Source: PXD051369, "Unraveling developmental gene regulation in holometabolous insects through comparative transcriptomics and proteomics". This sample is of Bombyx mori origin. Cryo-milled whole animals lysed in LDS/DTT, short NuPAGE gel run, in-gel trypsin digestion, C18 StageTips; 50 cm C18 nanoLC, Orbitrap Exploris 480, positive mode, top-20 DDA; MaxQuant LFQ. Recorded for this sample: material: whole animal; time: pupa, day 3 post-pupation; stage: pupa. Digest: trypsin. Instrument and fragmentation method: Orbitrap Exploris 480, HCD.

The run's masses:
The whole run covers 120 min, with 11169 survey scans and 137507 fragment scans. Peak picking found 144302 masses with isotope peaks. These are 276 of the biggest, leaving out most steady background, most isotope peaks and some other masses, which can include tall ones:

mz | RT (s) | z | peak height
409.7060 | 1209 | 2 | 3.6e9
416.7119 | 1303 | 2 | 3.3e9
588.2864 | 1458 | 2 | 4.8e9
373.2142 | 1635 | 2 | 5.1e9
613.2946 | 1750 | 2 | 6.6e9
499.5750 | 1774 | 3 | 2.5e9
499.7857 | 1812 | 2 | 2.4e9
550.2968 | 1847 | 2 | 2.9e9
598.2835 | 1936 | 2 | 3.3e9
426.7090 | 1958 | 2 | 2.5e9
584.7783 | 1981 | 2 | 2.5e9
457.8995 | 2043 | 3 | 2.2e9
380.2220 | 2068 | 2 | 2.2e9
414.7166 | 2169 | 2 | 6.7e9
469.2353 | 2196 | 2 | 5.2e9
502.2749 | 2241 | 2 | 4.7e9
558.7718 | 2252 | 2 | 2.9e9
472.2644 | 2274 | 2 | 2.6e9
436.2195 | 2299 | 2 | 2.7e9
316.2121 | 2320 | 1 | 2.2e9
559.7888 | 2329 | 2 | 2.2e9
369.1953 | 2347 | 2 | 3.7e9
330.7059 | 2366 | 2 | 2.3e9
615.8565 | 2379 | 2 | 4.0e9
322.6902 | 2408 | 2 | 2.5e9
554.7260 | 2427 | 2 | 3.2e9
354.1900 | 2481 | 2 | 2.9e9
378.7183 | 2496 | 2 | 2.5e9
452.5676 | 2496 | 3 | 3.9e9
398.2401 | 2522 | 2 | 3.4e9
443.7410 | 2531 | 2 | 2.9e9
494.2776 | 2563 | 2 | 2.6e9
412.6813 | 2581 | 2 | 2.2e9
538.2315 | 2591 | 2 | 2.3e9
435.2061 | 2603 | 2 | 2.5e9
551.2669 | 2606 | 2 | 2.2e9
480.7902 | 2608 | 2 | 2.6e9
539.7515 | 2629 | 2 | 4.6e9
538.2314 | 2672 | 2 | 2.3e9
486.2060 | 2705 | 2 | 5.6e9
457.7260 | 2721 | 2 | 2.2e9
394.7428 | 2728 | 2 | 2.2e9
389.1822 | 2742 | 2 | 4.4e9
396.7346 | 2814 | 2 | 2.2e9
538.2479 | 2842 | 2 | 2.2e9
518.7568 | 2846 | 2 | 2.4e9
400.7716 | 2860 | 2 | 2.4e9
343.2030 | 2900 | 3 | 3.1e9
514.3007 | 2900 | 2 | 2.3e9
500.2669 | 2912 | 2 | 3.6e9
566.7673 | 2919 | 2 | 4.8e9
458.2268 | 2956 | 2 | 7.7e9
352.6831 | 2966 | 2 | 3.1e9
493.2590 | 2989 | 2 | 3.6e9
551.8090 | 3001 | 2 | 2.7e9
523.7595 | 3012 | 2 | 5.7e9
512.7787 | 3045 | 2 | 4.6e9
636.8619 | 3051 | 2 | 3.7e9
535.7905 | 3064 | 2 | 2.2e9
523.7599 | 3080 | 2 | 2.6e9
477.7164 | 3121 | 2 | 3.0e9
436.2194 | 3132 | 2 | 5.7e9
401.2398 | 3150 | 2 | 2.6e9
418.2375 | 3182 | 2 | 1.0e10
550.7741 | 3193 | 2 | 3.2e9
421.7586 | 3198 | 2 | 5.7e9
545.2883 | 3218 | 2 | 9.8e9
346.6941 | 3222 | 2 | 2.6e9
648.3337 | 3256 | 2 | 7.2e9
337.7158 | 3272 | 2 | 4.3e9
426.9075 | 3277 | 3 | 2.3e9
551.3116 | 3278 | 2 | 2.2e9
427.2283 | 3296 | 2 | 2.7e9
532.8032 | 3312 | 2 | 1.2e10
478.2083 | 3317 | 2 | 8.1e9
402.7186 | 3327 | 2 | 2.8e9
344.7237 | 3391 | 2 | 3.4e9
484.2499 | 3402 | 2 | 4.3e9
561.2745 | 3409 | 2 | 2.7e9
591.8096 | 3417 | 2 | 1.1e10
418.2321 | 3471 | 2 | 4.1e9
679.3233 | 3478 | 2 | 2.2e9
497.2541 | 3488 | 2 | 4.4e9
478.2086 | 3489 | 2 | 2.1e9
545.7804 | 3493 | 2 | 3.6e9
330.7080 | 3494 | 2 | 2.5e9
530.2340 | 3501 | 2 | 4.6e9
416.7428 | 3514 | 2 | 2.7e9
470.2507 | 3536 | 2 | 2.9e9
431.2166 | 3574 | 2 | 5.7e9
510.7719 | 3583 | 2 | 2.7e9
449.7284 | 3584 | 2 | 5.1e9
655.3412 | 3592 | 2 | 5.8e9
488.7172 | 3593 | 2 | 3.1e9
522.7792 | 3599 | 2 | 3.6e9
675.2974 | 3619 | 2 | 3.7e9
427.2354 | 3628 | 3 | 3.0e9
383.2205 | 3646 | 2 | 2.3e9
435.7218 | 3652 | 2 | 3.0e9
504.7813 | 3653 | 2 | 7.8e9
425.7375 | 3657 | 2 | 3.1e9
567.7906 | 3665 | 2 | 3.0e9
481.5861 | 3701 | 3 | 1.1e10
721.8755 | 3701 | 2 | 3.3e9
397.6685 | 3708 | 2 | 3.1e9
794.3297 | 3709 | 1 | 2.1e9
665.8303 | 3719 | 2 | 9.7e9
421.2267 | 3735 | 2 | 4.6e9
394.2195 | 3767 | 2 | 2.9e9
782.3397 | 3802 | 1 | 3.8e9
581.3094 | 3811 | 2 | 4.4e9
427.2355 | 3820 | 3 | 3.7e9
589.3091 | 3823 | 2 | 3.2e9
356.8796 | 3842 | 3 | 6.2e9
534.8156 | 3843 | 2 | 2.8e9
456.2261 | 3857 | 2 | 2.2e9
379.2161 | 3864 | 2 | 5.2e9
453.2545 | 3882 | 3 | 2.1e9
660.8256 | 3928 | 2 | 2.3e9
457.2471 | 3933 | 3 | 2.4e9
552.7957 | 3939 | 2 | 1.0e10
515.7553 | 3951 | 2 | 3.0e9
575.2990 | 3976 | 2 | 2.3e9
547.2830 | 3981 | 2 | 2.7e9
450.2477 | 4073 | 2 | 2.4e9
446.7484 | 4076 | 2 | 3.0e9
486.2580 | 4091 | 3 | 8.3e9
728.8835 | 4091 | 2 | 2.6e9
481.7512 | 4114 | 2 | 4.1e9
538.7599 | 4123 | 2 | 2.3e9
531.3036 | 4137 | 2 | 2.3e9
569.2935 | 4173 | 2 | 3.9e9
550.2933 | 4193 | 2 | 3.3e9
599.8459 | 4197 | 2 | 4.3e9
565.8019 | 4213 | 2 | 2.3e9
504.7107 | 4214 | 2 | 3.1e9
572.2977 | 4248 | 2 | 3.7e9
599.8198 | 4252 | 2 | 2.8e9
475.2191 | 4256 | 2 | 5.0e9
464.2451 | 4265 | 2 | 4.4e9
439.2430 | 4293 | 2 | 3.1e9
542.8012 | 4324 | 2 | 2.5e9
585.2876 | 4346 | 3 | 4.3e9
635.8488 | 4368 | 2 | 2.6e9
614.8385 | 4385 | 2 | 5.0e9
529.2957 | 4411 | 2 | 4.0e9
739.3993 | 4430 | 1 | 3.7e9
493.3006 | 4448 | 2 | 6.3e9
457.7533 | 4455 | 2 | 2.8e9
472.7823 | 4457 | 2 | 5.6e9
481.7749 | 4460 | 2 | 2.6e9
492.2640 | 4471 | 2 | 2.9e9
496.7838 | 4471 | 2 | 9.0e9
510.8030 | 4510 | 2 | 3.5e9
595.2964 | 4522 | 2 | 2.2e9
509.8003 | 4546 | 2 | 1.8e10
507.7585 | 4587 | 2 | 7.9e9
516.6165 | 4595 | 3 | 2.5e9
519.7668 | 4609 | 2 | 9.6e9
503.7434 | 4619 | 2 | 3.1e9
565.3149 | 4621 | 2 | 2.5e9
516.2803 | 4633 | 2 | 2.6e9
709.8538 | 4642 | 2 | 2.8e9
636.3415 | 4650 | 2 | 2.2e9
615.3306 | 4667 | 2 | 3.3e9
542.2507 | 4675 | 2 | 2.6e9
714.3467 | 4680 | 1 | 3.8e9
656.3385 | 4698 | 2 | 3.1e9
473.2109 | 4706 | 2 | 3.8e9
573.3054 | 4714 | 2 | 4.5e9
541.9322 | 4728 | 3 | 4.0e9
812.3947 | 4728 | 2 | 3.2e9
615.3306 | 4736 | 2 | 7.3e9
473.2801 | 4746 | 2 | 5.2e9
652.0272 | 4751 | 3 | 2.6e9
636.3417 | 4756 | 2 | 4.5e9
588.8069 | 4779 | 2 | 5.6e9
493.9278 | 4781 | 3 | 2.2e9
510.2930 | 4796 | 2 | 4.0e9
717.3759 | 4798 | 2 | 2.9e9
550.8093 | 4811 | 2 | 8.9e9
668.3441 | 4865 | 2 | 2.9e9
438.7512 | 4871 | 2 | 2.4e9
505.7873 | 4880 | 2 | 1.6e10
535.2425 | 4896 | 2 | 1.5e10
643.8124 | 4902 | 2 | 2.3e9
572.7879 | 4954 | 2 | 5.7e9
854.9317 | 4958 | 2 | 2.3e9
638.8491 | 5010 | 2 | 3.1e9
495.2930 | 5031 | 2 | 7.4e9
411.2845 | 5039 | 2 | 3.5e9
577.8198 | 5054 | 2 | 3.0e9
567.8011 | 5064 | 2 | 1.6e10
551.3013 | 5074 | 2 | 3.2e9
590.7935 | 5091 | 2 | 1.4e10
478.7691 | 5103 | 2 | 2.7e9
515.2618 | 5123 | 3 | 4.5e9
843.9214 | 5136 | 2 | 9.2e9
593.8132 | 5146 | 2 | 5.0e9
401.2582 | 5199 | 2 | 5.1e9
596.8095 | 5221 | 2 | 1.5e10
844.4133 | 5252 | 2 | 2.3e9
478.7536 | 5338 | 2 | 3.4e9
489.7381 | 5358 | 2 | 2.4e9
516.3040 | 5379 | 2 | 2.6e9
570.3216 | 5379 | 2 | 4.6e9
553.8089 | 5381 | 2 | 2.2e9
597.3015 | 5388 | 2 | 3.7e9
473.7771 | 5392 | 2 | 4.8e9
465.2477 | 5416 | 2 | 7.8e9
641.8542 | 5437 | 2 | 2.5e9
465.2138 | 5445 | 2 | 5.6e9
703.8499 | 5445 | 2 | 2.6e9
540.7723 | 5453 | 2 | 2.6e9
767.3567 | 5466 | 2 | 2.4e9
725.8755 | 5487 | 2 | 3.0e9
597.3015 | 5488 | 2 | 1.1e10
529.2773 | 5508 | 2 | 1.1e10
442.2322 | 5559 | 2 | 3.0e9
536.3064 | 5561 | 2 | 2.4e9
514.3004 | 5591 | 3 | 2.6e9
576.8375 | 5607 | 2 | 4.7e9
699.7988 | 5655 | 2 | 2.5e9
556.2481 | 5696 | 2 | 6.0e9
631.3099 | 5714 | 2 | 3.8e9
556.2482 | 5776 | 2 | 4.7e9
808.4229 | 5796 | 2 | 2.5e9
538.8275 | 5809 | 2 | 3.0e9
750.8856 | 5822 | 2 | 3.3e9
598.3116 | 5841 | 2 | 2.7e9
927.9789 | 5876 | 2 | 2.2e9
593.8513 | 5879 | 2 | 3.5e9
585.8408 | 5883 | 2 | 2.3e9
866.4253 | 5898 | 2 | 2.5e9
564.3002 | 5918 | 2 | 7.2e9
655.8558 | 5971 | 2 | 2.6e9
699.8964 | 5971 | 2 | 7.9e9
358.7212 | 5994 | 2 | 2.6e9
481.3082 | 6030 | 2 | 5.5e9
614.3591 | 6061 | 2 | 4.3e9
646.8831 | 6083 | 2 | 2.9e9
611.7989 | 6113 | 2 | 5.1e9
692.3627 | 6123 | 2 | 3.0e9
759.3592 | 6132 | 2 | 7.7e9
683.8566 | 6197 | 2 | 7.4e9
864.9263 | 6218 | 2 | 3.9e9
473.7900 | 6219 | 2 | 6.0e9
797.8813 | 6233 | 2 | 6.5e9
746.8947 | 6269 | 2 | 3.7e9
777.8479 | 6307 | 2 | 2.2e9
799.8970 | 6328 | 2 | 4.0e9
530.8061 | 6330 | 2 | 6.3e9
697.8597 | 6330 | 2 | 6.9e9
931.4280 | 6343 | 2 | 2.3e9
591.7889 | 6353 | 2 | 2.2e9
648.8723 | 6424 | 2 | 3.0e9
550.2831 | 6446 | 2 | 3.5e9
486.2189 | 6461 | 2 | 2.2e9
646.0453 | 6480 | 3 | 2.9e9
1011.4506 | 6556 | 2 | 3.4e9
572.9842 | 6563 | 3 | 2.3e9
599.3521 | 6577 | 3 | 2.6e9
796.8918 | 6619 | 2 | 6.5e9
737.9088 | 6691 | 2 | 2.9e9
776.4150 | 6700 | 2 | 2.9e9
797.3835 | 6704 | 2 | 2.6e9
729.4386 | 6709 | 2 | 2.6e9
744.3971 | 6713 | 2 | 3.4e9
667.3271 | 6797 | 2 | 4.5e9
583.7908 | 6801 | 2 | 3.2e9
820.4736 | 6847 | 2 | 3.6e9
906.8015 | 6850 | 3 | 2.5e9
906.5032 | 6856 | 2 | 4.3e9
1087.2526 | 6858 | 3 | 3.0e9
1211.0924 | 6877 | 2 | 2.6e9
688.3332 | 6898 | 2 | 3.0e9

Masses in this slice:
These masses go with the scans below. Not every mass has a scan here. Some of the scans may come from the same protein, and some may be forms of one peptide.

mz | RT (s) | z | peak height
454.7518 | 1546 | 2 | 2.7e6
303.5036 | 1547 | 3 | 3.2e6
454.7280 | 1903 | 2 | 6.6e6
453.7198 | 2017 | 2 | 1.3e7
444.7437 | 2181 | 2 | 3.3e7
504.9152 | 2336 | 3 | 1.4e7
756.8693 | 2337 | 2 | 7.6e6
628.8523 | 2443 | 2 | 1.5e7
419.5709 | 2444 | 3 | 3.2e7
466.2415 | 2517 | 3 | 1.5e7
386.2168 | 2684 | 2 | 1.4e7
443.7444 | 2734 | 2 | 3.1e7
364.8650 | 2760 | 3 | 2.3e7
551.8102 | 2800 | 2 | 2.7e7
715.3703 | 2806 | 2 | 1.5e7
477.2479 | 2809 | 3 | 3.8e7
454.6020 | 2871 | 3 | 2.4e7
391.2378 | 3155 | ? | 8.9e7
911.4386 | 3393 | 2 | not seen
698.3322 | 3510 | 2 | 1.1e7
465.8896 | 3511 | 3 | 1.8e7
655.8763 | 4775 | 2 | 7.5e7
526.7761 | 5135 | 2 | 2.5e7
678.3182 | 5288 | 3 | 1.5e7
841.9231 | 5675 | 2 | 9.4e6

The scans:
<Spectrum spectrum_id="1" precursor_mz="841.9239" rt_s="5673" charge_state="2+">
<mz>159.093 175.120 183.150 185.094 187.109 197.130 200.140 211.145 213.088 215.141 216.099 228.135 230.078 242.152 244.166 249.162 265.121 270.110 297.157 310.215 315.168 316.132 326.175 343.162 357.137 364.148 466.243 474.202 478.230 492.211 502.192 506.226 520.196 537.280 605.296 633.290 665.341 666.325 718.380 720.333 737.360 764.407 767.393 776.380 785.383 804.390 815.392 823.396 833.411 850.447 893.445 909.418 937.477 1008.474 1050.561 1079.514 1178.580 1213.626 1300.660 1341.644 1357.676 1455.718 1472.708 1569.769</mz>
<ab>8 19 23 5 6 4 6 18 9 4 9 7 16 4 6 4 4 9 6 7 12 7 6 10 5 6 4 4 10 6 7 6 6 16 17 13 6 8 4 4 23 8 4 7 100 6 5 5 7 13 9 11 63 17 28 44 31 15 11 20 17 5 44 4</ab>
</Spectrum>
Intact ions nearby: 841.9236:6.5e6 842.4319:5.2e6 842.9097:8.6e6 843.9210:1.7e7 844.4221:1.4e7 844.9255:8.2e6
Identified fragments:
m/z 785.38: y14²⁺
m/z 937.48: y8
m/z 1472.71: y13
m/z 1050.56: y9
m/z 737.36: y6
m/z 183.15: a2
m/z 175.12: y1
m/z 211.15: b2
m/z 1357.68: y12
m/z 605.30: a6
m/z 537.28: y4
m/z 1213.63: y10
m/z 633.29: b6
m/z 850.45: y7
m/z 1300.66: y11
m/z 270.11: PN[Deamidated]G internal
m/z 213.09: PN[Deamidated] internal
m/z 666.33: y5
m/z 776.38: y14-H2O²⁺
m/z 833.41: b8
m/z 492.21: EAYQ internal
m/z 326.18: b3
m/z 815.39: b8-H2O
m/z 185.09: PN[Deamidated]-CO internal
m/z 466.24: y3
m/z 1569.77: y14
m/z 720.33: y6-NH3
Call: LPN[Deamidated]GSYISIAEAYQR (prob. 0.99)

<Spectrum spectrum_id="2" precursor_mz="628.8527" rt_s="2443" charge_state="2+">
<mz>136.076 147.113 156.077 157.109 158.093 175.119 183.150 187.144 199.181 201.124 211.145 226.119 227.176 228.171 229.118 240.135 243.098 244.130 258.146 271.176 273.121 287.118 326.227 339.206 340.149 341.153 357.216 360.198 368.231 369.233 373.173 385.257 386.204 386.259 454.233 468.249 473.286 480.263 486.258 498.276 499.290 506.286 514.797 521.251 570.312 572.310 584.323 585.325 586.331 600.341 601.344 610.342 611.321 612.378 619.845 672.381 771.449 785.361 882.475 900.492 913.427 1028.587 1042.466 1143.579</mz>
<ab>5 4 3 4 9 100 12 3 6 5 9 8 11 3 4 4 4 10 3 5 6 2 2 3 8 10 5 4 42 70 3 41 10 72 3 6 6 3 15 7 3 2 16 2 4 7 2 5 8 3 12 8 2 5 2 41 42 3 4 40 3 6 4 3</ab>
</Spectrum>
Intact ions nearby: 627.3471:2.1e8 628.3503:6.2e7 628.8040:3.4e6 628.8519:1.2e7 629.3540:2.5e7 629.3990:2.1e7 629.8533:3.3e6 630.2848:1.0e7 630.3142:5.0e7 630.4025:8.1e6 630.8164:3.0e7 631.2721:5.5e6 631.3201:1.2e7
Identified fragments:
m/z 175.12: y1
m/z 771.45: y7
m/z 672.38: y6
m/z 900.49: y8
m/z 514.80: y9²⁺
m/z 486.26: b4
m/z 601.34: y5
m/z 244.13: DK internal
m/z 158.09: y1-NH3
m/z 572.31: y10²⁺
m/z 473.29: y4
m/z 468.25: b4-H2O
m/z 1028.59: y9
m/z 585.33: b5
m/z 357.22: b3
m/z 201.12: a2
m/z 229.12: b2
m/z 360.20: y3
m/z 882.48: y8-H2O
m/z 240.14: KE-H2O internal
m/z 157.11: y1-H2O
m/z 339.21: b3-H2O
m/z 373.17: DKE internal
m/z 258.15: KE internal
m/z 619.85: prec-H2O²⁺
m/z 584.32: y5-NH3
Call: LDKEVAQLNAR (prob. 0.99)
Likely also present: ITEQTYQMSR (2+), giving y4 521.25, y6 785.36, y7 913.43, y8 1042.47

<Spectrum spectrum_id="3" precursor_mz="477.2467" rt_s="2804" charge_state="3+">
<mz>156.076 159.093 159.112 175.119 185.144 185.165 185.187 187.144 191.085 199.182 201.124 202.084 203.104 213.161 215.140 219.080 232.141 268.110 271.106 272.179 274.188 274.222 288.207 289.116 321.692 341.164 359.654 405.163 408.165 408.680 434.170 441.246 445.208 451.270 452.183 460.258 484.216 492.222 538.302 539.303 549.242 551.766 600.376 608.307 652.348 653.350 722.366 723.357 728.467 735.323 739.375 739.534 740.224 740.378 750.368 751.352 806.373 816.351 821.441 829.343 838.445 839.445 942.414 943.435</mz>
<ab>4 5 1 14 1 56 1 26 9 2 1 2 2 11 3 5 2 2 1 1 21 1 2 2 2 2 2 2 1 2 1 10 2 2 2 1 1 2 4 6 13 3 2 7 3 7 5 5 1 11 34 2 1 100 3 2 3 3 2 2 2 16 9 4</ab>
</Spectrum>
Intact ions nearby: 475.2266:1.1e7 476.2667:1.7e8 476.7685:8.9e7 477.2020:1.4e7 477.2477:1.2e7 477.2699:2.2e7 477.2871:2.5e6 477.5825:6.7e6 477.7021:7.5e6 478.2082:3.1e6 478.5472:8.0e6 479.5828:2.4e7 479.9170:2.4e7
Identified fragments:
m/z 740.38: y6-NH3
m/z 739.38: y6-H2O
m/z 187.14: a2
m/z 274.19: y2
m/z 175.12: y1
m/z 608.31: y10²⁺
m/z 215.14: b2
m/z 551.77: y9²⁺
m/z 321.69: y5²⁺
m/z 492.22: y8-H2O²⁺
m/z 484.22: DRPD internal
Call: TIITDEDRPDVR (prob. 0.80)

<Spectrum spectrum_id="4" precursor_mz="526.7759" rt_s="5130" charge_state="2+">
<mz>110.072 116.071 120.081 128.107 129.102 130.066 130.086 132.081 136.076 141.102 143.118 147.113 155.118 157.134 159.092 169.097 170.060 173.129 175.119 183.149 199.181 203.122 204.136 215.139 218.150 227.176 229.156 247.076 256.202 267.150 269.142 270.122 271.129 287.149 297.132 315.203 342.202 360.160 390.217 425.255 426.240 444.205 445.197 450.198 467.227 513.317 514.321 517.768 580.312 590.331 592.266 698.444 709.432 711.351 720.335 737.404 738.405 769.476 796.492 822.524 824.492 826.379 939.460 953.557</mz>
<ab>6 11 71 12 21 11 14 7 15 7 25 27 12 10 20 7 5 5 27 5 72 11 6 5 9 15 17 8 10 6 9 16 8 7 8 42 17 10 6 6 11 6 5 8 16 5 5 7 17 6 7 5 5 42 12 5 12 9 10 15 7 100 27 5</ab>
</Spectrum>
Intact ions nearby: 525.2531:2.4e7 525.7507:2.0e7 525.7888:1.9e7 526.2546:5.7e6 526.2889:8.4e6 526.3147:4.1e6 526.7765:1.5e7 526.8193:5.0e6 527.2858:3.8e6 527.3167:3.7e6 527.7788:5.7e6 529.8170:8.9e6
Identified fragments:
m/z 826.38: y6
m/z 199.18: a2
m/z 711.35: y5
m/z 939.46: y7
m/z 175.12: y1
m/z 580.31: y4
m/z 342.20: b3
m/z 467.23: y3
m/z 227.18: b2
m/z 136.08: imm Y
m/z 360.16: LDM internal
m/z 450.20: y3-NH3
m/z 517.77: prec-H2O²⁺
Call: LLDMLYER (prob. 0.99)

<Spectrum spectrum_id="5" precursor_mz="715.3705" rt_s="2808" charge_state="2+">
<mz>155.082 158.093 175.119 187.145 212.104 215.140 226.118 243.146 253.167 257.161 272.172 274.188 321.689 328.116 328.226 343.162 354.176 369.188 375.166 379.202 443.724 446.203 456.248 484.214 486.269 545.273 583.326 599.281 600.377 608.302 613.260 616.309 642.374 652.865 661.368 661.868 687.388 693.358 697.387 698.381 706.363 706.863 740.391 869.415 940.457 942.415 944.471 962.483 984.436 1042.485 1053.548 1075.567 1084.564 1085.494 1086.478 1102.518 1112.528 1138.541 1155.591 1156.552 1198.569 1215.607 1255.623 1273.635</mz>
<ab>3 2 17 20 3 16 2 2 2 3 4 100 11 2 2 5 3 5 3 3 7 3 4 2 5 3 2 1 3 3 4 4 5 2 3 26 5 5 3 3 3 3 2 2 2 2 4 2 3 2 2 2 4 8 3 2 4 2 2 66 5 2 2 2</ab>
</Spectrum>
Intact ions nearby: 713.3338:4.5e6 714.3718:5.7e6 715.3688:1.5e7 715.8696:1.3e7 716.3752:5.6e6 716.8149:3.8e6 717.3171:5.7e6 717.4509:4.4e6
Identified fragments:
m/z 274.19: y2
m/z 1156.55: b10
m/z 187.15: a2
m/z 175.12: y1
m/z 215.14: b2
m/z 1085.49: y9-NH3
m/z 443.72: y7²⁺
m/z 1198.57: y10-NH3
m/z 486.27: y4
m/z 642.37: y5
m/z 369.19: DRP internal
m/z 944.47: b8
m/z 257.16: y2-NH3
m/z 984.44: y8-NH3
m/z 706.86: prec-NH3²⁺
m/z 608.30: y10²⁺
m/z 706.36: prec-H2O²⁺
m/z 379.20: y6²⁺
m/z 1255.62: b11
m/z 1102.52: y9
m/z 158.09: y1-NH3
m/z 328.23: b3
m/z 484.21: DRPD internal
m/z 1215.61: y10
m/z 1138.54: b10-H2O
m/z 869.42: y7-NH3
Call: TIITDEDRPDVR (prob. 0.99)

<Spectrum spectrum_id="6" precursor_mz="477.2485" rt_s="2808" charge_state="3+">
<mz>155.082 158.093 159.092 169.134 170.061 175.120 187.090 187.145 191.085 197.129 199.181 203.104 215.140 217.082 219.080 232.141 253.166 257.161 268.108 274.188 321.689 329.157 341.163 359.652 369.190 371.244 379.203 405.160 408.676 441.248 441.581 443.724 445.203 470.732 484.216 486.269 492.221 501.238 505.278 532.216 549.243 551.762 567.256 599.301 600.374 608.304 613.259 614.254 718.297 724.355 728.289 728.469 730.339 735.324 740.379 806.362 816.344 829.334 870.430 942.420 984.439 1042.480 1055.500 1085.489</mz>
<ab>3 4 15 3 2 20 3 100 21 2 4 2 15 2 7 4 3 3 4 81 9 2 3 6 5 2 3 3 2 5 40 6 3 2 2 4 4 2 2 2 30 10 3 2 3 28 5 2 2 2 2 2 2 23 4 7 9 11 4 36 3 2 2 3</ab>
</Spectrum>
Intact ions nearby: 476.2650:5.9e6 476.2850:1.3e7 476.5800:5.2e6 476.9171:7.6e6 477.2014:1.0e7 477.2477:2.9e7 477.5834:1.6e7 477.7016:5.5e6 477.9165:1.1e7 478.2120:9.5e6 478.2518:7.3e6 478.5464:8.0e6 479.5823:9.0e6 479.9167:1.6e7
Same neutral mass as scan 5, in a different charge state and at about the same time. Shared peaks include that scan's b2, y1, y2, y4, y6²⁺, y7²⁺ and y10²⁺.
Identified fragments:
m/z 187.15: a2
m/z 274.19: y2
m/z 608.30: y10²⁺
m/z 175.12: y1
m/z 215.14: b2
m/z 551.76: y9²⁺
m/z 321.69: y5²⁺
m/z 443.72: y7²⁺
m/z 369.19: DRP internal
m/z 158.09: y1-NH3
m/z 486.27: y4
m/z 1085.49: y9-NH3
m/z 984.44: y8-NH3
m/z 379.20: y6²⁺
m/z 257.16: y2-NH3
m/z 217.08: TD internal
m/z 484.22: DRPD internal
m/z 501.24: y8²⁺
m/z 599.30: y10-H2O²⁺
m/z 197.13: b2-H2O
Call: TIITDEDRPDVR (prob. 0.99)

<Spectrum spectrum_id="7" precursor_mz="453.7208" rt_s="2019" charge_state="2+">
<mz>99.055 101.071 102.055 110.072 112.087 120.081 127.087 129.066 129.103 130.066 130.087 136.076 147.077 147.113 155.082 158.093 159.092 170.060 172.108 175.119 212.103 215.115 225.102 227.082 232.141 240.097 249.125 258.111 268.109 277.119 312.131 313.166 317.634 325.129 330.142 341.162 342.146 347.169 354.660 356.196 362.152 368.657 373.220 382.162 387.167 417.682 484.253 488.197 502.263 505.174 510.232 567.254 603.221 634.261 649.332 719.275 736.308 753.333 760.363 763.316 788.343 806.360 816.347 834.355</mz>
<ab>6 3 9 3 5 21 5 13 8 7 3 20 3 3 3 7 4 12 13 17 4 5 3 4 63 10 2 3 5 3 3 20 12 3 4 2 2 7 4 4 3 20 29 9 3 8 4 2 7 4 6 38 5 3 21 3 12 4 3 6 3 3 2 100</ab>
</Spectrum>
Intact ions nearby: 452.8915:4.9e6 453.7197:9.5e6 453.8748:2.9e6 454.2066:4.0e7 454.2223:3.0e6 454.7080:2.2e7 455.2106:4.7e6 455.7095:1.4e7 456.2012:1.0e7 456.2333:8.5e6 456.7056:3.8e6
Identified fragments:
m/z 373.22: y3
m/z 649.33: y5
m/z 120.08: imm F
m/z 175.12: y1
m/z 240.10: b2-H2O
m/z 102.06: a1
m/z 502.26: y4
m/z 158.09: y1-NH3
m/z 112.09: imm R-NH3
m/z 484.25: y4-H2O
m/z 356.20: y3-NH3
m/z 101.07: imm Q
m/z 387.17: b3-H2O
m/z 760.36: y6-NH3
m/z 258.11: b2
Call: EQFEPTR (prob. 0.98)

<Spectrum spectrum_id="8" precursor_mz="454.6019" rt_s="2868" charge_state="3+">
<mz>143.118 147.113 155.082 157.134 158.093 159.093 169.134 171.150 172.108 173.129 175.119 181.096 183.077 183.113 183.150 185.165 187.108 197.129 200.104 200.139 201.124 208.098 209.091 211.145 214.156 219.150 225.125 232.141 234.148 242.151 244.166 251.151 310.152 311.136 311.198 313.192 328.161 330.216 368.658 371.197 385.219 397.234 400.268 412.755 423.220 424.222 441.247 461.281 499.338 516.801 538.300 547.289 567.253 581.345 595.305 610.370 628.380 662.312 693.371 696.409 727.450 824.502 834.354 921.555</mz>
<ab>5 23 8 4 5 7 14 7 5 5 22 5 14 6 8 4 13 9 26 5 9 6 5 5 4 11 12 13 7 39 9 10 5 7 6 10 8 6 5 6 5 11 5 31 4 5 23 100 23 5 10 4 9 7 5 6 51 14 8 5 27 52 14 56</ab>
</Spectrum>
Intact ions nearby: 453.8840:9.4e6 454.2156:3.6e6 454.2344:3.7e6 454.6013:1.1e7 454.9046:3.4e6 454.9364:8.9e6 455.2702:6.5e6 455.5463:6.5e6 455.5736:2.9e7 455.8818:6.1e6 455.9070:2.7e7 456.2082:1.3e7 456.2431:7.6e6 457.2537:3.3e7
Identified fragments:
m/z 461.28: y8²⁺
m/z 921.56: y8
m/z 824.50: y7
m/z 628.38: y5
m/z 242.15: b2
m/z 412.76: y7²⁺
m/z 727.45: y6
m/z 200.10: QA internal
m/z 499.34: y4
m/z 147.11: y1
m/z 441.25: b4
m/z 169.13: PV-CO internal
m/z 225.13: b2-NH3
m/z 313.19: b3
m/z 538.30: b5
m/z 244.17: y2
m/z 197.13: PV internal
m/z 328.16: QAQ internal
m/z 581.35: PVEVR internal
m/z 610.37: y5-H2O
m/z 400.27: y3
m/z 385.22: EVR internal
m/z 516.80: y9-NH3²⁺
m/z 172.11: QA-CO internal
m/z 424.22: b4-NH3
m/z 214.16: a2
Call: LQAQPPVEVRPK (prob. 0.99)

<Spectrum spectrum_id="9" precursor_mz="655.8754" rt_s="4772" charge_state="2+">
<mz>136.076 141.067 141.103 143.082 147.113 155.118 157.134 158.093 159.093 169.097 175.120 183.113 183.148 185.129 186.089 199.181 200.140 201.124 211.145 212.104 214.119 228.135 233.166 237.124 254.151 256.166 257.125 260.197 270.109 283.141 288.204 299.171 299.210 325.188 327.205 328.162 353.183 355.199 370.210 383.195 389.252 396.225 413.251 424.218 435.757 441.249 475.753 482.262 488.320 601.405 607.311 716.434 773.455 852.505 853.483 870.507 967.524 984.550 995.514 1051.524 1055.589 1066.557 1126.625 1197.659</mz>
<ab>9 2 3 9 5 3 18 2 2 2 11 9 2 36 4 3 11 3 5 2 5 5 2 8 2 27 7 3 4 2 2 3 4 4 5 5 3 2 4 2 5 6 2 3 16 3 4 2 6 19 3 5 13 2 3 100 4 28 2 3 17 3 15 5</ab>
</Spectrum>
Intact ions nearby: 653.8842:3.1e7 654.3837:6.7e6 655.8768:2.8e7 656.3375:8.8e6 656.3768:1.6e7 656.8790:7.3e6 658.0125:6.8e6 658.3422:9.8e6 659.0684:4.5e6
Identified fragments:
m/z 870.51: y8
m/z 185.13: b2
m/z 984.55: y9
m/z 256.17: b3
m/z 601.41: y5
m/z 157.13: a2
m/z 1055.59: y10
m/z 435.76: y8²⁺
m/z 1126.63: y11
m/z 773.46: y7
m/z 175.12: y1
m/z 143.08: AA internal
m/z 183.11: VT-H2O internal
m/z 257.13: AAN internal
m/z 488.32: y4
m/z 328.16: AAAN internal
m/z 1197.66: y12
m/z 214.12: AAA internal
m/z 716.43: y6
m/z 389.25: y3
m/z 327.21: b4
m/z 186.09: AN internal
m/z 299.21: a4
m/z 270.11: PGD internal
m/z 967.52: y9-NH3
m/z 424.22: b5-NH3
m/z 853.48: y8-NH3
m/z 201.12: VT internal
m/z 441.25: b5
m/z 383.20: PGDI internal
m/z 212.10: NP internal
m/z 482.26: PGDIV internal
m/z 283.14: ANP internal
m/z 288.20: y2
m/z 158.09: y1-NH3
m/z 413.25: a5
m/z 852.51: y8-H2O
Call: IAAANPGDIVTLR (prob. 0.99)

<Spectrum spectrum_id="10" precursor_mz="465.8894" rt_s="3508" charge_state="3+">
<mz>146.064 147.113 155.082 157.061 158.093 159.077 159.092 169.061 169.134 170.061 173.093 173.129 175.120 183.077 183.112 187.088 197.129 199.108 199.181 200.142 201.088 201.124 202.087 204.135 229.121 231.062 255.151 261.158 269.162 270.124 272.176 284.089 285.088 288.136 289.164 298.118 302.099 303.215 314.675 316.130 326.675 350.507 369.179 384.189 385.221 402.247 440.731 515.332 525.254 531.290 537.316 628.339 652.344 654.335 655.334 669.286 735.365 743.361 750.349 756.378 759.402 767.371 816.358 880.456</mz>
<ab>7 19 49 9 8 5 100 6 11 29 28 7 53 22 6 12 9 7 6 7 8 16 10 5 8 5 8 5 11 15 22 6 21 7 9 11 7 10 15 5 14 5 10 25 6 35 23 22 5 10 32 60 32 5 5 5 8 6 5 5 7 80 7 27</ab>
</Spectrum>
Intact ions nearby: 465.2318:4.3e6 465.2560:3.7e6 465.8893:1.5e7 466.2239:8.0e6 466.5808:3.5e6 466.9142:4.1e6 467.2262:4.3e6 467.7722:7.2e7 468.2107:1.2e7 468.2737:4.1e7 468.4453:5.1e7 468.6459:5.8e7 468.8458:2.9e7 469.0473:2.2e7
Identified fragments:
m/z 159.09: imm W
m/z 767.37: y6
m/z 175.12: y1
m/z 537.32: y4
m/z 652.34: y5
m/z 173.09: a2
m/z 880.46: y7
m/z 384.19: y6²⁺
m/z 440.73: y7²⁺
m/z 183.08: b2-H2O
m/z 201.12: ID-CO internal
m/z 326.68: y5²⁺
m/z 269.16: y4²⁺
m/z 298.12: EW-H2O internal
m/z 303.22: y2
m/z 229.12: ID internal
m/z 201.09: b2
m/z 158.09: y1-NH3
m/z 288.14: EW-CO internal
m/z 302.10: DDA internal
m/z 231.06: DD internal
m/z 525.25: y8-NH3²⁺
m/z 316.13: EW internal
m/z 750.35: y6-NH3
Call: EAEWIDDAYKR (prob. 0.99)

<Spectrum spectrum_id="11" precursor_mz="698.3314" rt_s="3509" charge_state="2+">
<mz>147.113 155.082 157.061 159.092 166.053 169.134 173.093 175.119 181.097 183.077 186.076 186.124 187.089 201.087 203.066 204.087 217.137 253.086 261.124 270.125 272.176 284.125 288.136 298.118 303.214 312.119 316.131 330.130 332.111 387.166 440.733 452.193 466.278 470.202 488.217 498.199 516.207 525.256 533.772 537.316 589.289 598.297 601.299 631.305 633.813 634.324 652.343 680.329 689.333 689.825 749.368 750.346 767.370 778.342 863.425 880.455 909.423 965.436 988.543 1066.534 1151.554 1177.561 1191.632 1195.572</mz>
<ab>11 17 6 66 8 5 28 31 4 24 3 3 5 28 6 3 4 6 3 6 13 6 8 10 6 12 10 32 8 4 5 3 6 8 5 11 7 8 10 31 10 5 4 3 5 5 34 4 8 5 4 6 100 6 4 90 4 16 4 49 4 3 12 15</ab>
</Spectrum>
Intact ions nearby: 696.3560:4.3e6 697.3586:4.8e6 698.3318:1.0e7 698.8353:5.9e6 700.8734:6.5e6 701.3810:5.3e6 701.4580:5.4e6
The same neutral mass as scan 10, in a different charge state and at about the same time. Recurring here: that scan's b2, y1, y2, y4, y5, y6, y7 and y7²⁺.
Identified fragments:
m/z 767.37: y6
m/z 880.46: y7
m/z 159.09: imm W
m/z 1066.53: y8
m/z 652.34: y5
m/z 330.13: b3
m/z 175.12: y1
m/z 537.32: y4
m/z 173.09: a2
m/z 201.09: b2
m/z 183.08: b2-H2O
m/z 1195.57: y9
m/z 312.12: b3-H2O
m/z 498.20: b4-H2O
m/z 533.77: y8²⁺
m/z 316.13: EW internal
m/z 589.29: y9-H2O²⁺
m/z 298.12: EW-H2O internal
m/z 689.33: prec-H2O²⁺
m/z 525.26: y8-NH3²⁺
m/z 288.14: EW-CO internal
m/z 516.21: b4
m/z 750.35: y6-NH3
m/z 303.21: y2
m/z 466.28: y3
m/z 440.73: y7²⁺
m/z 689.83: prec-NH3²⁺
m/z 488.22: a4
m/z 633.81: y10²⁺
m/z 598.30: y9²⁺
m/z 863.43: y7-NH3
m/z 387.17: AEW internal
m/z 1177.56: y9-H2O
Call: EAEWIDDAYKR (prob. 0.99)

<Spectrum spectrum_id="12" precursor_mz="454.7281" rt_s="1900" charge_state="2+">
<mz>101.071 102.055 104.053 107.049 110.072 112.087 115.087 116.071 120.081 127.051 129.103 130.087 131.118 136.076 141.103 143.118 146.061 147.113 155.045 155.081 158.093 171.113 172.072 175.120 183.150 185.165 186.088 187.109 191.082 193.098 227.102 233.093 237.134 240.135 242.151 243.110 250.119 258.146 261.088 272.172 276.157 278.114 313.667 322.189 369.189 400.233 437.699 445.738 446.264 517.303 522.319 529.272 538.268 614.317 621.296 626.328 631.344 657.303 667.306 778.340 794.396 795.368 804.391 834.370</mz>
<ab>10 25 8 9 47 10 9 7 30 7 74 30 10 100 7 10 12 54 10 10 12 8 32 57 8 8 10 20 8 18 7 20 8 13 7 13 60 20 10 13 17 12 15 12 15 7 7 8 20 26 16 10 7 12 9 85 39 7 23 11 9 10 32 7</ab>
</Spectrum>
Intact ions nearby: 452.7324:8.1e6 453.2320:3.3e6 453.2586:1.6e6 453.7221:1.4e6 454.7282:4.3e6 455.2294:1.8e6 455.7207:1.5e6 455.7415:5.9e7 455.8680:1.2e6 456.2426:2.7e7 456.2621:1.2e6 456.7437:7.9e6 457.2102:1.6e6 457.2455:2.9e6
Identified fragments:
m/z 136.08: imm Y
m/z 129.10: y1-H2O
m/z 250.12: a2
m/z 147.11: y1
m/z 631.34: y6
m/z 130.09: y1-NH3
m/z 517.30: y5
m/z 102.06: imm E
m/z 446.26: y4
m/z 258.15: y2-H2O
m/z 276.16: y2
m/z 243.11: NAG internal
m/z 614.32: y6-NH3
m/z 278.11: b2
m/z 261.09: b2-NH3
m/z 242.15: AGL internal
Call: NYNAGLEK (prob. 0.95)

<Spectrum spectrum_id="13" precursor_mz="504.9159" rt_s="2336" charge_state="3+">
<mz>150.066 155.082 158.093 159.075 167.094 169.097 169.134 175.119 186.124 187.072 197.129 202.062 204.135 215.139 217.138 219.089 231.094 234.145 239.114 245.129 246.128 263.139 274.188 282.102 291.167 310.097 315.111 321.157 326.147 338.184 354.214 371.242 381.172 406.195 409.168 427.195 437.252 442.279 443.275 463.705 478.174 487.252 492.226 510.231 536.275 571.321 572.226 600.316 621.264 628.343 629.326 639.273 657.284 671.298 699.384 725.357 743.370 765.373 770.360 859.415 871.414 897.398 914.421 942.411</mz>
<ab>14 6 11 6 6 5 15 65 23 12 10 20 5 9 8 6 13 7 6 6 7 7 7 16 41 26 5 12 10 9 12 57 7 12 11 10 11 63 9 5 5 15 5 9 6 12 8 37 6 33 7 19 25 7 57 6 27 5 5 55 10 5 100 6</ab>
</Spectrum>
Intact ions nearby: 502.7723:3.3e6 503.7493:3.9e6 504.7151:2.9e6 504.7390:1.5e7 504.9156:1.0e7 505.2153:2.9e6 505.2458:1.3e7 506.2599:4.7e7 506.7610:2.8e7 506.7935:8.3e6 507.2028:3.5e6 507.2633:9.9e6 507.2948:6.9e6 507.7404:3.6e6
Identified fragments:
m/z 914.42: a9
m/z 175.12: y1
m/z 442.28: y4
m/z 371.24: y3
m/z 628.34: y6
m/z 743.37: y7
m/z 657.28: b6
m/z 186.12: y3²⁺
m/z 639.27: b6-H2O
m/z 571.32: y5
m/z 354.21: y3-NH3
m/z 158.09: y1-NH3
m/z 326.15: b3
m/z 427.20: b4
m/z 510.23: b5-H2O
m/z 274.19: y2
m/z 725.36: y7-H2O
m/z 942.41: b9
Call: TSHTTELDGEAPVR (prob. 0.99)

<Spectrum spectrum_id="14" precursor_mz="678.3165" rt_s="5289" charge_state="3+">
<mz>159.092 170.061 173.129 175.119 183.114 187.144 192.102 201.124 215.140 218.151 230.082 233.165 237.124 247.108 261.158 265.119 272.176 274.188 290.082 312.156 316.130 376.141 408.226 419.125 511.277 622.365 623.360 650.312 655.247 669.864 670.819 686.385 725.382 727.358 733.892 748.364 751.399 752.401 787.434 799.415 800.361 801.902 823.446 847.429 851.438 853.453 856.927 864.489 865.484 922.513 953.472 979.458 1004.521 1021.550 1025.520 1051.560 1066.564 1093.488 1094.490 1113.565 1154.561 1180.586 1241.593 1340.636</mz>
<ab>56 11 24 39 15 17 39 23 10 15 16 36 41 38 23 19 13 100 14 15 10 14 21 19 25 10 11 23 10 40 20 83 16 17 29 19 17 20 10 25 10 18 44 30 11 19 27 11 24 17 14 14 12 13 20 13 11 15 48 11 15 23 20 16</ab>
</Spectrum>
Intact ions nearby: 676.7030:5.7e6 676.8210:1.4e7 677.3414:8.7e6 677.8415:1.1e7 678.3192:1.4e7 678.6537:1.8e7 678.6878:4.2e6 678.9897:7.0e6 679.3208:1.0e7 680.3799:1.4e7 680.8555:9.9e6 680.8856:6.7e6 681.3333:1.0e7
Identified fragments:
m/z 274.19: y2
m/z 686.39: y6
m/z 159.09: imm W
m/z 823.45: y7
m/z 237.12: a2
m/z 175.12: y1
m/z 247.11: b2-H2O
m/z 670.82: y11²⁺
m/z 265.12: b2
m/z 419.13: C[Carbamidomethyl]EE internal
m/z 727.36: y12²⁺
m/z 922.51: y8
m/z 1340.64: y11
m/z 1051.56: y9
Call: YTEWLC[Carbamidomethyl]EEVHPSLDVR (prob. 0.90)

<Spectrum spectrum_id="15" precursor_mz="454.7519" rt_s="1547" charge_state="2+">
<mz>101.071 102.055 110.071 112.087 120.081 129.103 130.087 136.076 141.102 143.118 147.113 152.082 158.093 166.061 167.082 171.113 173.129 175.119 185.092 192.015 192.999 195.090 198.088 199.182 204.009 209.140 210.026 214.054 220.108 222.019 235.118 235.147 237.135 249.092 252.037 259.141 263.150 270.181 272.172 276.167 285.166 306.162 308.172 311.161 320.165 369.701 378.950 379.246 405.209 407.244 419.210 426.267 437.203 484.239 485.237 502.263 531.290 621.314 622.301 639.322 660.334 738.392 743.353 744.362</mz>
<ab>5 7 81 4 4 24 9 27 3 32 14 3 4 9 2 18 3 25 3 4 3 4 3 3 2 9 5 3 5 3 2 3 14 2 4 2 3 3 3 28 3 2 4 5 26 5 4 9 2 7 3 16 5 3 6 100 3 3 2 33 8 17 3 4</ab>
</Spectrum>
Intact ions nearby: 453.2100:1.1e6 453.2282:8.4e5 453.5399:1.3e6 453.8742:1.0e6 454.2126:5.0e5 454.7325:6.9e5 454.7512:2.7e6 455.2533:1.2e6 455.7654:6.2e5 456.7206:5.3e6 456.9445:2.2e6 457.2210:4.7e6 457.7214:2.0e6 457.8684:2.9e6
Identified fragments:
m/z 502.26: y4
m/z 110.07: imm H
m/z 639.32: y5
m/z 143.12: a2
m/z 276.17: y2
m/z 320.17: y5²⁺
m/z 175.12: y1
m/z 171.11: b2
m/z 738.39: y6
m/z 237.14: VH internal
m/z 209.14: VH-CO internal
m/z 379.25: a4
m/z 102.06: imm E
m/z 407.24: b4
m/z 485.24: y4-NH3
m/z 311.16: y5-H2O²⁺
m/z 369.70: y6²⁺
m/z 112.09: imm R-NH3
m/z 158.09: y1-NH3
m/z 621.31: y5-H2O
m/z 270.18: b3
m/z 622.30: y5-NH3
m/z 405.21: y3
m/z 259.14: y2-NH3
m/z 235.12: HP internal
Call: GIVHPETR (prob. 0.99)

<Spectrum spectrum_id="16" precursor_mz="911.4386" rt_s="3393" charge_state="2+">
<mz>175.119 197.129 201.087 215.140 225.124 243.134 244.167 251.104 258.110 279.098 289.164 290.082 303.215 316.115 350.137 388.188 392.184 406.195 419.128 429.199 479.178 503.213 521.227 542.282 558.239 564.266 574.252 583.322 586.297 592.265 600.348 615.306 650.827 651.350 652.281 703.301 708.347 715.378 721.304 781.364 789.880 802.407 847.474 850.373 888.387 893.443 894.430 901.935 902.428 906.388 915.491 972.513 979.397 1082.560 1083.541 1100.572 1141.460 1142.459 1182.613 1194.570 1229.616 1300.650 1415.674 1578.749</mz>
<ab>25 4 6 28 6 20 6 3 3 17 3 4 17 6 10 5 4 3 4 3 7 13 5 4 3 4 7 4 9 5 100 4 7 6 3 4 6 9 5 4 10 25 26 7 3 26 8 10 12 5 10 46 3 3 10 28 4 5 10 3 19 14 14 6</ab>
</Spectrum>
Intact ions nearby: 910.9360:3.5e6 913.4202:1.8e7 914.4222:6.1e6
Identified fragments:
m/z 600.35: y5
m/z 972.51: y9
m/z 1100.57: y10
m/z 215.14: a2
m/z 175.12: y1
m/z 802.41: y7
m/z 243.13: b2
m/z 1229.62: y11
m/z 303.22: y2
m/z 279.10: YD internal
m/z 1415.67: y13
m/z 1300.65: y12
m/z 503.21: b4-H2O
m/z 902.43: prec-NH3²⁺
m/z 915.49: y8
m/z 789.88: y14²⁺
m/z 1083.54: y10-NH3
m/z 350.14: YDA internal
m/z 901.94: prec-H2O²⁺
m/z 715.38: y6
m/z 479.18: YDAE internal
m/z 574.25: b5-H2O
m/z 650.83: y12²⁺
m/z 1578.75: y14
m/z 708.35: y13²⁺
m/z 316.12: DAE internal
m/z 225.12: b2-H2O
m/z 201.09: AE internal
m/z 388.19: b3-H2O
m/z 521.23: b4
m/z 721.30: b6
m/z 592.27: b5
m/z 906.39: b8
m/z 583.32: y5-NH3
m/z 703.30: b6-H2O
m/z 392.18: LYD internal
m/z 564.27: a5
m/z 781.36: y14-NH3²⁺
m/z 542.28: y10-NH3²⁺
m/z 615.31: y11²⁺
m/z 888.39: b8-H2O
m/z 1082.56: y10-H2O
m/z 406.20: b3
m/z 258.11: EQ internal
m/z 251.10: YD-CO internal
Call: ELYDAEQGLSDPAEKR via the M+1 peak (prob. 0.99)

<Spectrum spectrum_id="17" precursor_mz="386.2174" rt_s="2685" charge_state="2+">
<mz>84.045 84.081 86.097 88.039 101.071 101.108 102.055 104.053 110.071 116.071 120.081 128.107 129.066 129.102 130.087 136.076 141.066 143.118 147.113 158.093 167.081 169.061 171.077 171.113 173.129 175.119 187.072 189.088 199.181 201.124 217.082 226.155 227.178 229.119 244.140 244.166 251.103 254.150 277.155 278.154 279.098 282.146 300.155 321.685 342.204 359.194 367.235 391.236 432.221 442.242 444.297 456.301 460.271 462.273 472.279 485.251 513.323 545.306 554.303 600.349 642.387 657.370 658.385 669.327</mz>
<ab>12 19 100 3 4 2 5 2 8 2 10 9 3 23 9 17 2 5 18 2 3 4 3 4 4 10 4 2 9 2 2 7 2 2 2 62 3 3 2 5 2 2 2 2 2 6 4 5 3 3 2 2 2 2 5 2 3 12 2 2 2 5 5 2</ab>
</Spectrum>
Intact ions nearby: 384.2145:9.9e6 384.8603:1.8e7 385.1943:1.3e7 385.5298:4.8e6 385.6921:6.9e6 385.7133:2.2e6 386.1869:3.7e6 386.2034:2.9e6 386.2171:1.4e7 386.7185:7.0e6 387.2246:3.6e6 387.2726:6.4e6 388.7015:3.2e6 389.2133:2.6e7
Identified fragments:
m/z 86.10: imm L/I
m/z 244.17: y2
m/z 129.10: y1-H2O
m/z 84.08: imm K-NH3
m/z 147.11: y1
m/z 84.05: imm E-H2O
m/z 199.18: LI-CO internal
m/z 130.09: y1-NH3
m/z 226.16: y2-H2O
m/z 359.19: y3
m/z 472.28: y4
m/z 102.06: a1
m/z 143.12: GL-CO internal
m/z 171.11: GL internal
m/z 169.06: b2-H2O
m/z 187.07: b2
m/z 88.04: imm D
m/z 101.11: imm K
m/z 201.12: ID-CO internal
m/z 229.12: ID internal
m/z 227.18: LI internal
m/z 642.39: y6
m/z 282.15: b3-H2O
m/z 300.16: b3
m/z 342.20: LID internal
Call: EGLIDPK (prob. 0.99)

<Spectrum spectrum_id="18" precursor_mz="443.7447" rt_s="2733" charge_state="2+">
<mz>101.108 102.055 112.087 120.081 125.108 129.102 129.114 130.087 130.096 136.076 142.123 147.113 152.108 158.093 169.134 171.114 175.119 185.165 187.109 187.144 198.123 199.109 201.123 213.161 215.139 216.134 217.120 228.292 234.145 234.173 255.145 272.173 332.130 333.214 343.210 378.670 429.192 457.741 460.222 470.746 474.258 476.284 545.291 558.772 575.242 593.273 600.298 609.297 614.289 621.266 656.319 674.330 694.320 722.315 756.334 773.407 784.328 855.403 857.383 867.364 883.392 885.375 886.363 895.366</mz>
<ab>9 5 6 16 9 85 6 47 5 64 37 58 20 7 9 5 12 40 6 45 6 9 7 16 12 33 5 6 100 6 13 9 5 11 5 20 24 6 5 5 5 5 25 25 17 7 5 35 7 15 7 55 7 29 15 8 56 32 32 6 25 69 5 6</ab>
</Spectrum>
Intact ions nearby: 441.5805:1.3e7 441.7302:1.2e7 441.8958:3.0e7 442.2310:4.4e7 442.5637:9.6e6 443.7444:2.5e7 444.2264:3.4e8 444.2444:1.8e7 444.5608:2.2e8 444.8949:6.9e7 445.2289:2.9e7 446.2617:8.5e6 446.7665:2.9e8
Identified fragments:
m/z 674.33: y6
m/z 185.17: a2
m/z 545.29: y5
m/z 213.16: b2
m/z 255.15: y2-NH3
m/z 175.12: y1
m/z 272.17: y2
m/z 773.41: y7
m/z 656.32: y6-H2O
m/z 158.09: y1-NH3
m/z 129.11: imm R
m/z 112.09: imm R-NH3
m/z 102.06: imm E
m/z 474.26: y4
m/z 343.21: y3
Call: LVEAMAPR (prob. 0.99)

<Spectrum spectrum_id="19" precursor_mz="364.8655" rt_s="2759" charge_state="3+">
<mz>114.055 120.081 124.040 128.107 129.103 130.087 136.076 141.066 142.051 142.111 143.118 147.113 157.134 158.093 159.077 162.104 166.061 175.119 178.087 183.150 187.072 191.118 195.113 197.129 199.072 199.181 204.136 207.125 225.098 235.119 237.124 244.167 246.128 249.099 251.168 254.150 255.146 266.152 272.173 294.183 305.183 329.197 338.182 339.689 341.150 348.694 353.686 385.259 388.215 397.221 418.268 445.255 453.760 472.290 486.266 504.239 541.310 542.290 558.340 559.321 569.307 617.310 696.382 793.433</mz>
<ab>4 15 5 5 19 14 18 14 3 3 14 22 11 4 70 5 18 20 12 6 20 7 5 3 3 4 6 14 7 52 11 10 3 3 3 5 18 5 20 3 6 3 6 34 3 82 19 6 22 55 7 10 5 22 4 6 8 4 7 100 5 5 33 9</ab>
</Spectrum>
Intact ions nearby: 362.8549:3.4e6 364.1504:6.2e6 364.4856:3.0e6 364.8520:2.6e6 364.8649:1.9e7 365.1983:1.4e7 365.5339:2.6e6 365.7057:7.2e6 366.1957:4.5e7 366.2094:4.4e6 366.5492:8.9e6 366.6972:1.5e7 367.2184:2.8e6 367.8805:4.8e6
Identified fragments:
m/z 559.32: y5
m/z 348.69: y6²⁺
m/z 159.08: a2
m/z 397.22: y7²⁺
m/z 235.12: PH internal
m/z 339.69: y6-H2O²⁺
m/z 696.38: y6
m/z 388.22: y7-H2O²⁺
m/z 472.29: y4
m/z 187.07: b2
m/z 175.12: y1
m/z 272.17: y2
m/z 255.15: y2-NH3
m/z 207.13: PH-CO internal
m/z 793.43: y7
m/z 541.31: y5-H2O
m/z 225.10: HS internal
m/z 385.26: y3
m/z 453.76: y8²⁺
m/z 158.09: y1-NH3
m/z 542.29: y5-NH3
Call: DALPHSSLPR (prob. 0.99)

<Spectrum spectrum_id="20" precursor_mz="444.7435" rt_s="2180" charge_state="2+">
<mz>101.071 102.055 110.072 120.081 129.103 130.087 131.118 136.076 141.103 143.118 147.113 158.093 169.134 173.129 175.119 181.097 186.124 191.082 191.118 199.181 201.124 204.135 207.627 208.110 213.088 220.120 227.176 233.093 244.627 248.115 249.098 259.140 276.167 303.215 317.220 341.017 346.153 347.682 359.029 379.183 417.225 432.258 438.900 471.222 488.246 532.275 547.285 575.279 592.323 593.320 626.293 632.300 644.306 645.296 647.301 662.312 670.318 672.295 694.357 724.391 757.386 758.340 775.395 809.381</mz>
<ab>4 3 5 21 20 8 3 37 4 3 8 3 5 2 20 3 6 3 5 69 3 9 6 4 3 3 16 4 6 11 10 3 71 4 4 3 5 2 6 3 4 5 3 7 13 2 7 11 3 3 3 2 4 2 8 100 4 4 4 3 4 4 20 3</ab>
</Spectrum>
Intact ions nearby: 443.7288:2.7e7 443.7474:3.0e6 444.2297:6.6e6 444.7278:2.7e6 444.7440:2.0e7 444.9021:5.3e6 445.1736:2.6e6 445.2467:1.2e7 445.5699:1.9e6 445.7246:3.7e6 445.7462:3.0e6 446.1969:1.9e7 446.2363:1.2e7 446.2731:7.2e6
Identified fragments:
m/z 662.31: y6
m/z 276.17: y2
m/z 199.18: a2
m/z 775.40: y7
m/z 175.12: y1
m/z 227.18: b2
m/z 488.25: y4
m/z 575.28: y5
m/z 471.22: y4-NH3
m/z 244.63: y4²⁺
m/z 644.31: y6-H2O
m/z 757.39: y7-H2O
m/z 213.09: PD internal
m/z 259.14: y2-NH3
m/z 158.09: y1-NH3
m/z 201.12: LS internal
m/z 173.13: LS-CO internal
Call: LLSSPDTR (prob. 0.99)
Likely also present: QPGKLDFDEKR (3+), giving y2 303.22, y3 432.26, y4 547.29, y5 694.36, y6 809.38

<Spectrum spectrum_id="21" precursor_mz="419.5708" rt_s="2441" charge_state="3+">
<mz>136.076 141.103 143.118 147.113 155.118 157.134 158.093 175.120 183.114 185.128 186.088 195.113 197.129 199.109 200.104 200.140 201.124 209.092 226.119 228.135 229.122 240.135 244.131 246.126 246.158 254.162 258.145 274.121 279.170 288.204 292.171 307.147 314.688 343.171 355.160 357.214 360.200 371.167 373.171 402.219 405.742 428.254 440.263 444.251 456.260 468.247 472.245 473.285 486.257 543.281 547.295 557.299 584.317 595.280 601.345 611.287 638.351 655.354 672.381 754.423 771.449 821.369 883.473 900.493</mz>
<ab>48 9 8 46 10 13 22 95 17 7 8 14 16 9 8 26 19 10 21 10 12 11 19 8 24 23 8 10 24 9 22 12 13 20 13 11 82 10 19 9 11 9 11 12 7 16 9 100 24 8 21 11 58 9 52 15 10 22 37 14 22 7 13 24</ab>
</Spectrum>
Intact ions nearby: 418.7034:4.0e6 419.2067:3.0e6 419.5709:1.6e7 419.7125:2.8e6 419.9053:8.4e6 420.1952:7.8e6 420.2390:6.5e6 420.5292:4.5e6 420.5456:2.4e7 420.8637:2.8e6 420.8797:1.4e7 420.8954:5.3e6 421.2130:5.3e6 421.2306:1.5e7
Same neutral mass as scan 2, at another charge and at about the same time. Shared peaks include that scan's b4, y1, y3, y4, y5, y6, y7 and y8.
Identified fragments:
m/z 473.29: y4
m/z 175.12: y1
m/z 360.20: y3
m/z 584.32: y5-NH3
m/z 601.35: y5
m/z 672.38: y6
m/z 200.14: LN-CO internal
m/z 900.49: y8
m/z 246.16: y2
m/z 486.26: b4
m/z 158.09: y1-NH3
m/z 655.35: y6-NH3
m/z 771.45: y7
m/z 343.17: y3-NH3
m/z 244.13: DK internal
m/z 373.17: DKE internal
m/z 201.12: a2
m/z 468.25: b4-H2O
m/z 754.42: y7-NH3
m/z 883.47: y8-NH3
m/z 355.16: DKE-H2O internal
m/z 229.12: b2
m/z 357.21: b3
m/z 240.14: KE-H2O internal
m/z 228.14: LN internal
m/z 638.35: b6-H2O
m/z 428.25: KEVA internal
m/z 472.25: DKEV internal
m/z 258.15: KE internal
m/z 200.10: AQ internal
m/z 186.09: NA internal
m/z 456.26: y4-NH3
Call: LDKEVAQLNAR (prob. 0.99)

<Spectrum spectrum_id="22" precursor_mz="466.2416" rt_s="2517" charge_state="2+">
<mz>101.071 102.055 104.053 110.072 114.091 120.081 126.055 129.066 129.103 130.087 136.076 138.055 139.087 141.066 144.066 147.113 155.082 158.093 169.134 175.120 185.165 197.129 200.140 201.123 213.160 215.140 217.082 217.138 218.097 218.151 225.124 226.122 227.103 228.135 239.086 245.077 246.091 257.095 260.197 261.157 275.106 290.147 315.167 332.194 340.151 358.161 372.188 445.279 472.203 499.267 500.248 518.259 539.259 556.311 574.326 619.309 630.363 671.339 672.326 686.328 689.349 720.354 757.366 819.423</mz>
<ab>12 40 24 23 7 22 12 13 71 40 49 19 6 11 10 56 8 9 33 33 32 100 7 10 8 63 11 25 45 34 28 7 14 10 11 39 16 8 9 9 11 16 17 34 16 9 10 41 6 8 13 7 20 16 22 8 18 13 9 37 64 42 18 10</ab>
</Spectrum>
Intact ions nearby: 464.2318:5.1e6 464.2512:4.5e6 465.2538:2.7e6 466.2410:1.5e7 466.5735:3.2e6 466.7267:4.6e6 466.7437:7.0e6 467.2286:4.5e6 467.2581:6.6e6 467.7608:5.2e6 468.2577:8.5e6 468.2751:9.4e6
Identified fragments:
m/z 129.10: y1-H2O
m/z 689.35: y6
m/z 215.14: a2
m/z 147.11: y1
m/z 445.28: y4
m/z 102.06: a1
m/z 130.09: y1-NH3
m/z 332.19: y3
m/z 218.15: y2
m/z 225.12: b2-H2O
m/z 574.33: y5
m/z 315.17: y3-NH3
m/z 556.31: y5-H2O
m/z 340.15: b3-H2O
m/z 671.34: y6-H2O
m/z 201.12: y2-NH3
m/z 358.16: b3
m/z 672.33: y6-NH3
m/z 200.14: y2-H2O
m/z 472.20: DELN internal
Call: ELDELNAK (prob. 0.98)

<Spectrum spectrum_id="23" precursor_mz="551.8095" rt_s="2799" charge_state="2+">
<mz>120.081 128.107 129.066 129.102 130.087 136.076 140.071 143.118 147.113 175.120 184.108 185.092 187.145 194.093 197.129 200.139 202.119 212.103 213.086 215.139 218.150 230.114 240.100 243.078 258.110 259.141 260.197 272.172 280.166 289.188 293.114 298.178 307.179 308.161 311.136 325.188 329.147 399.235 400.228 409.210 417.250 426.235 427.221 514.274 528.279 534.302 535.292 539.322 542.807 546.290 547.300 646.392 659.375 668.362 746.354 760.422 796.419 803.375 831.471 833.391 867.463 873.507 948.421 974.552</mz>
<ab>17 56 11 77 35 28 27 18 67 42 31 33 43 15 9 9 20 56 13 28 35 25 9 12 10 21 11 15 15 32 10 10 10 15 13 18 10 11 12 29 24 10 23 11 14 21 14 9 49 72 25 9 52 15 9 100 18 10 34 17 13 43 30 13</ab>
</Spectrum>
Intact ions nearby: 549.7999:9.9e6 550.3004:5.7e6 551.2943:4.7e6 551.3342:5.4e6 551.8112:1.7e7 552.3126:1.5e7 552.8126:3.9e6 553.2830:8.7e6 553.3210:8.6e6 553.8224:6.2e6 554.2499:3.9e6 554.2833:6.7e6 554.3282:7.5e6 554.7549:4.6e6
Identified fragments:
m/z 760.42: y7
m/z 129.10: y1-H2O
m/z 546.29: y5
m/z 147.11: y1
m/z 212.10: b2-H2O
m/z 659.38: y6
m/z 542.81: prec-H2O²⁺
m/z 187.15: TI-CO internal
m/z 873.51: y8
m/z 218.15: y2
m/z 130.09: y1-NH3
m/z 289.19: y3
m/z 215.14: TI internal
m/z 230.11: b2
m/z 417.25: y4
m/z 427.22: b4-NH3
m/z 202.12: a2
m/z 796.42: b7-H2O
m/z 325.19: b3-H2O
m/z 668.36: b6-H2O
m/z 528.28: y5-H2O
m/z 867.46: b8-H2O
m/z 311.14: EQA-H2O internal
m/z 974.55: y9
m/z 213.09: b2-NH3
m/z 399.24: y4-H2O
m/z 329.15: EQA internal
m/z 426.24: b4-H2O
m/z 258.11: EQ internal
m/z 539.32: b5-H2O
m/z 197.13: TI-H2O internal
m/z 240.10: EQ-H2O internal
m/z 200.14: y2-H2O
Call: QTITIEQAAK (prob. 0.99)

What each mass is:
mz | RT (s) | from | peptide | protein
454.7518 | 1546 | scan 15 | GIVHPETR | Microtubule-actin cross-linking factor 1 (A0A8R2M5C6)
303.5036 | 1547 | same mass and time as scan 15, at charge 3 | GIVHPETR | Microtubule-actin cross-linking factor 1 (A0A8R2M5C6)
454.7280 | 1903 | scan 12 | NYNAGLEK | Microtubule-actin cross-linking factor 1 (A0A8R2M5C6)
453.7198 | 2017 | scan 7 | EQFEPTR | Microtubule-actin cross-linking factor 1 (A0A8R2M5C6)
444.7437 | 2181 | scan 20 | LLSSPDTR | Microtubule-actin cross-linking factor 1 (A0A8R2M5C6)
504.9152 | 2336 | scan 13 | TSHTTELDGEAPVR | Microtubule-actin cross-linking factor 1 (A0A8R2M5C6)
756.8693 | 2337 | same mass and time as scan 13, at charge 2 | TSHTTELDGEAPVR | Microtubule-actin cross-linking factor 1 (A0A8R2M5C6)
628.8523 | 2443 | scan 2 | LDKEVAQLNAR | Microtubule-actin cross-linking factor 1 (A0A8R2M5C6)
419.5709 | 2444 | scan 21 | LDKEVAQLNAR | Microtubule-actin cross-linking factor 1 (A0A8R2M5C6)
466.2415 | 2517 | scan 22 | ELDELNAK | Microtubule-actin cross-linking factor 1 (A0A8R2M5C6)
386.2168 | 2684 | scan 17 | EGLIDPK | Microtubule-actin cross-linking factor 1 (A0A8R2M5C6)
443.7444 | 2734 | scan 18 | LVEAMAPR | Microtubule-actin cross-linking factor 1 (A0A8R2M5C6)
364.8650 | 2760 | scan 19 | DALPHSSLPR | Microtubule-actin cross-linking factor 1 (A0A8R2M5C6)
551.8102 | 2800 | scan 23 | QTITIEQAAK | Microtubule-actin cross-linking factor 1 (A0A8R2M5C6)
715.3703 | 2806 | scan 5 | TIITDEDRPDVR | Microtubule-actin cross-linking factor 1 (A0A8R2M5C6)
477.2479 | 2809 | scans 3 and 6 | TIITDEDRPDVR | Microtubule-actin cross-linking factor 1 (A0A8R2M5C6)
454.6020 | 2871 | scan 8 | LQAQPPVEVRPK | Microtubule-actin cross-linking factor 1 (A0A8R2M5C6)
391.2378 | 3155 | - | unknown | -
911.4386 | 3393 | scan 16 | ELYDAEQGLSDPAEKR via the M+1 peak | Microtubule-actin cross-linking factor 1 (A0A8R2M5C6)
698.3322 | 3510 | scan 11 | EAEWIDDAYKR | Microtubule-actin cross-linking factor 1 (A0A8R2M5C6)
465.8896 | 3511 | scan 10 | EAEWIDDAYKR | Microtubule-actin cross-linking factor 1 (A0A8R2M5C6)
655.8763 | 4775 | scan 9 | IAAANPGDIVTLR | Microtubule-actin cross-linking factor 1 (A0A8R2M5C6)
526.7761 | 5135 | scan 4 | LLDMLYER | Microtubule-actin cross-linking factor 1 (A0A8R2M5C6)
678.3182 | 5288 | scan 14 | YTEWLC[Carbamidomethyl]EEVHPSLDVR | Microtubule-actin cross-linking factor 1 (A0A8R2M5C6)
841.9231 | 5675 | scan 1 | LPN[Deamidated]GSYISIAEAYQR | Microtubule-actin cross-linking factor 1 (A0A8R2M5C6)

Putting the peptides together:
- Scans 1, 2, 4, 5, 6, 7, 8, 9, 10, 11, 12, 13, 14, 15, 16, 17, 18, 19, 20, 21, 22 and 23: 19 peptides of Microtubule-actin cross-linking factor 1 (A0A8R2M5C6). These scans cover residues 1228-1237, 1247-1257, 1281-1318, 1355-1370, 1406-1413, 1417-1424, 1428-1448, 1480-1493, 1509-1520, 1539-1546, 1567-1591, 1618-1633 and 1668-1682 of its 9504 residues. Scan 3 may belong here too.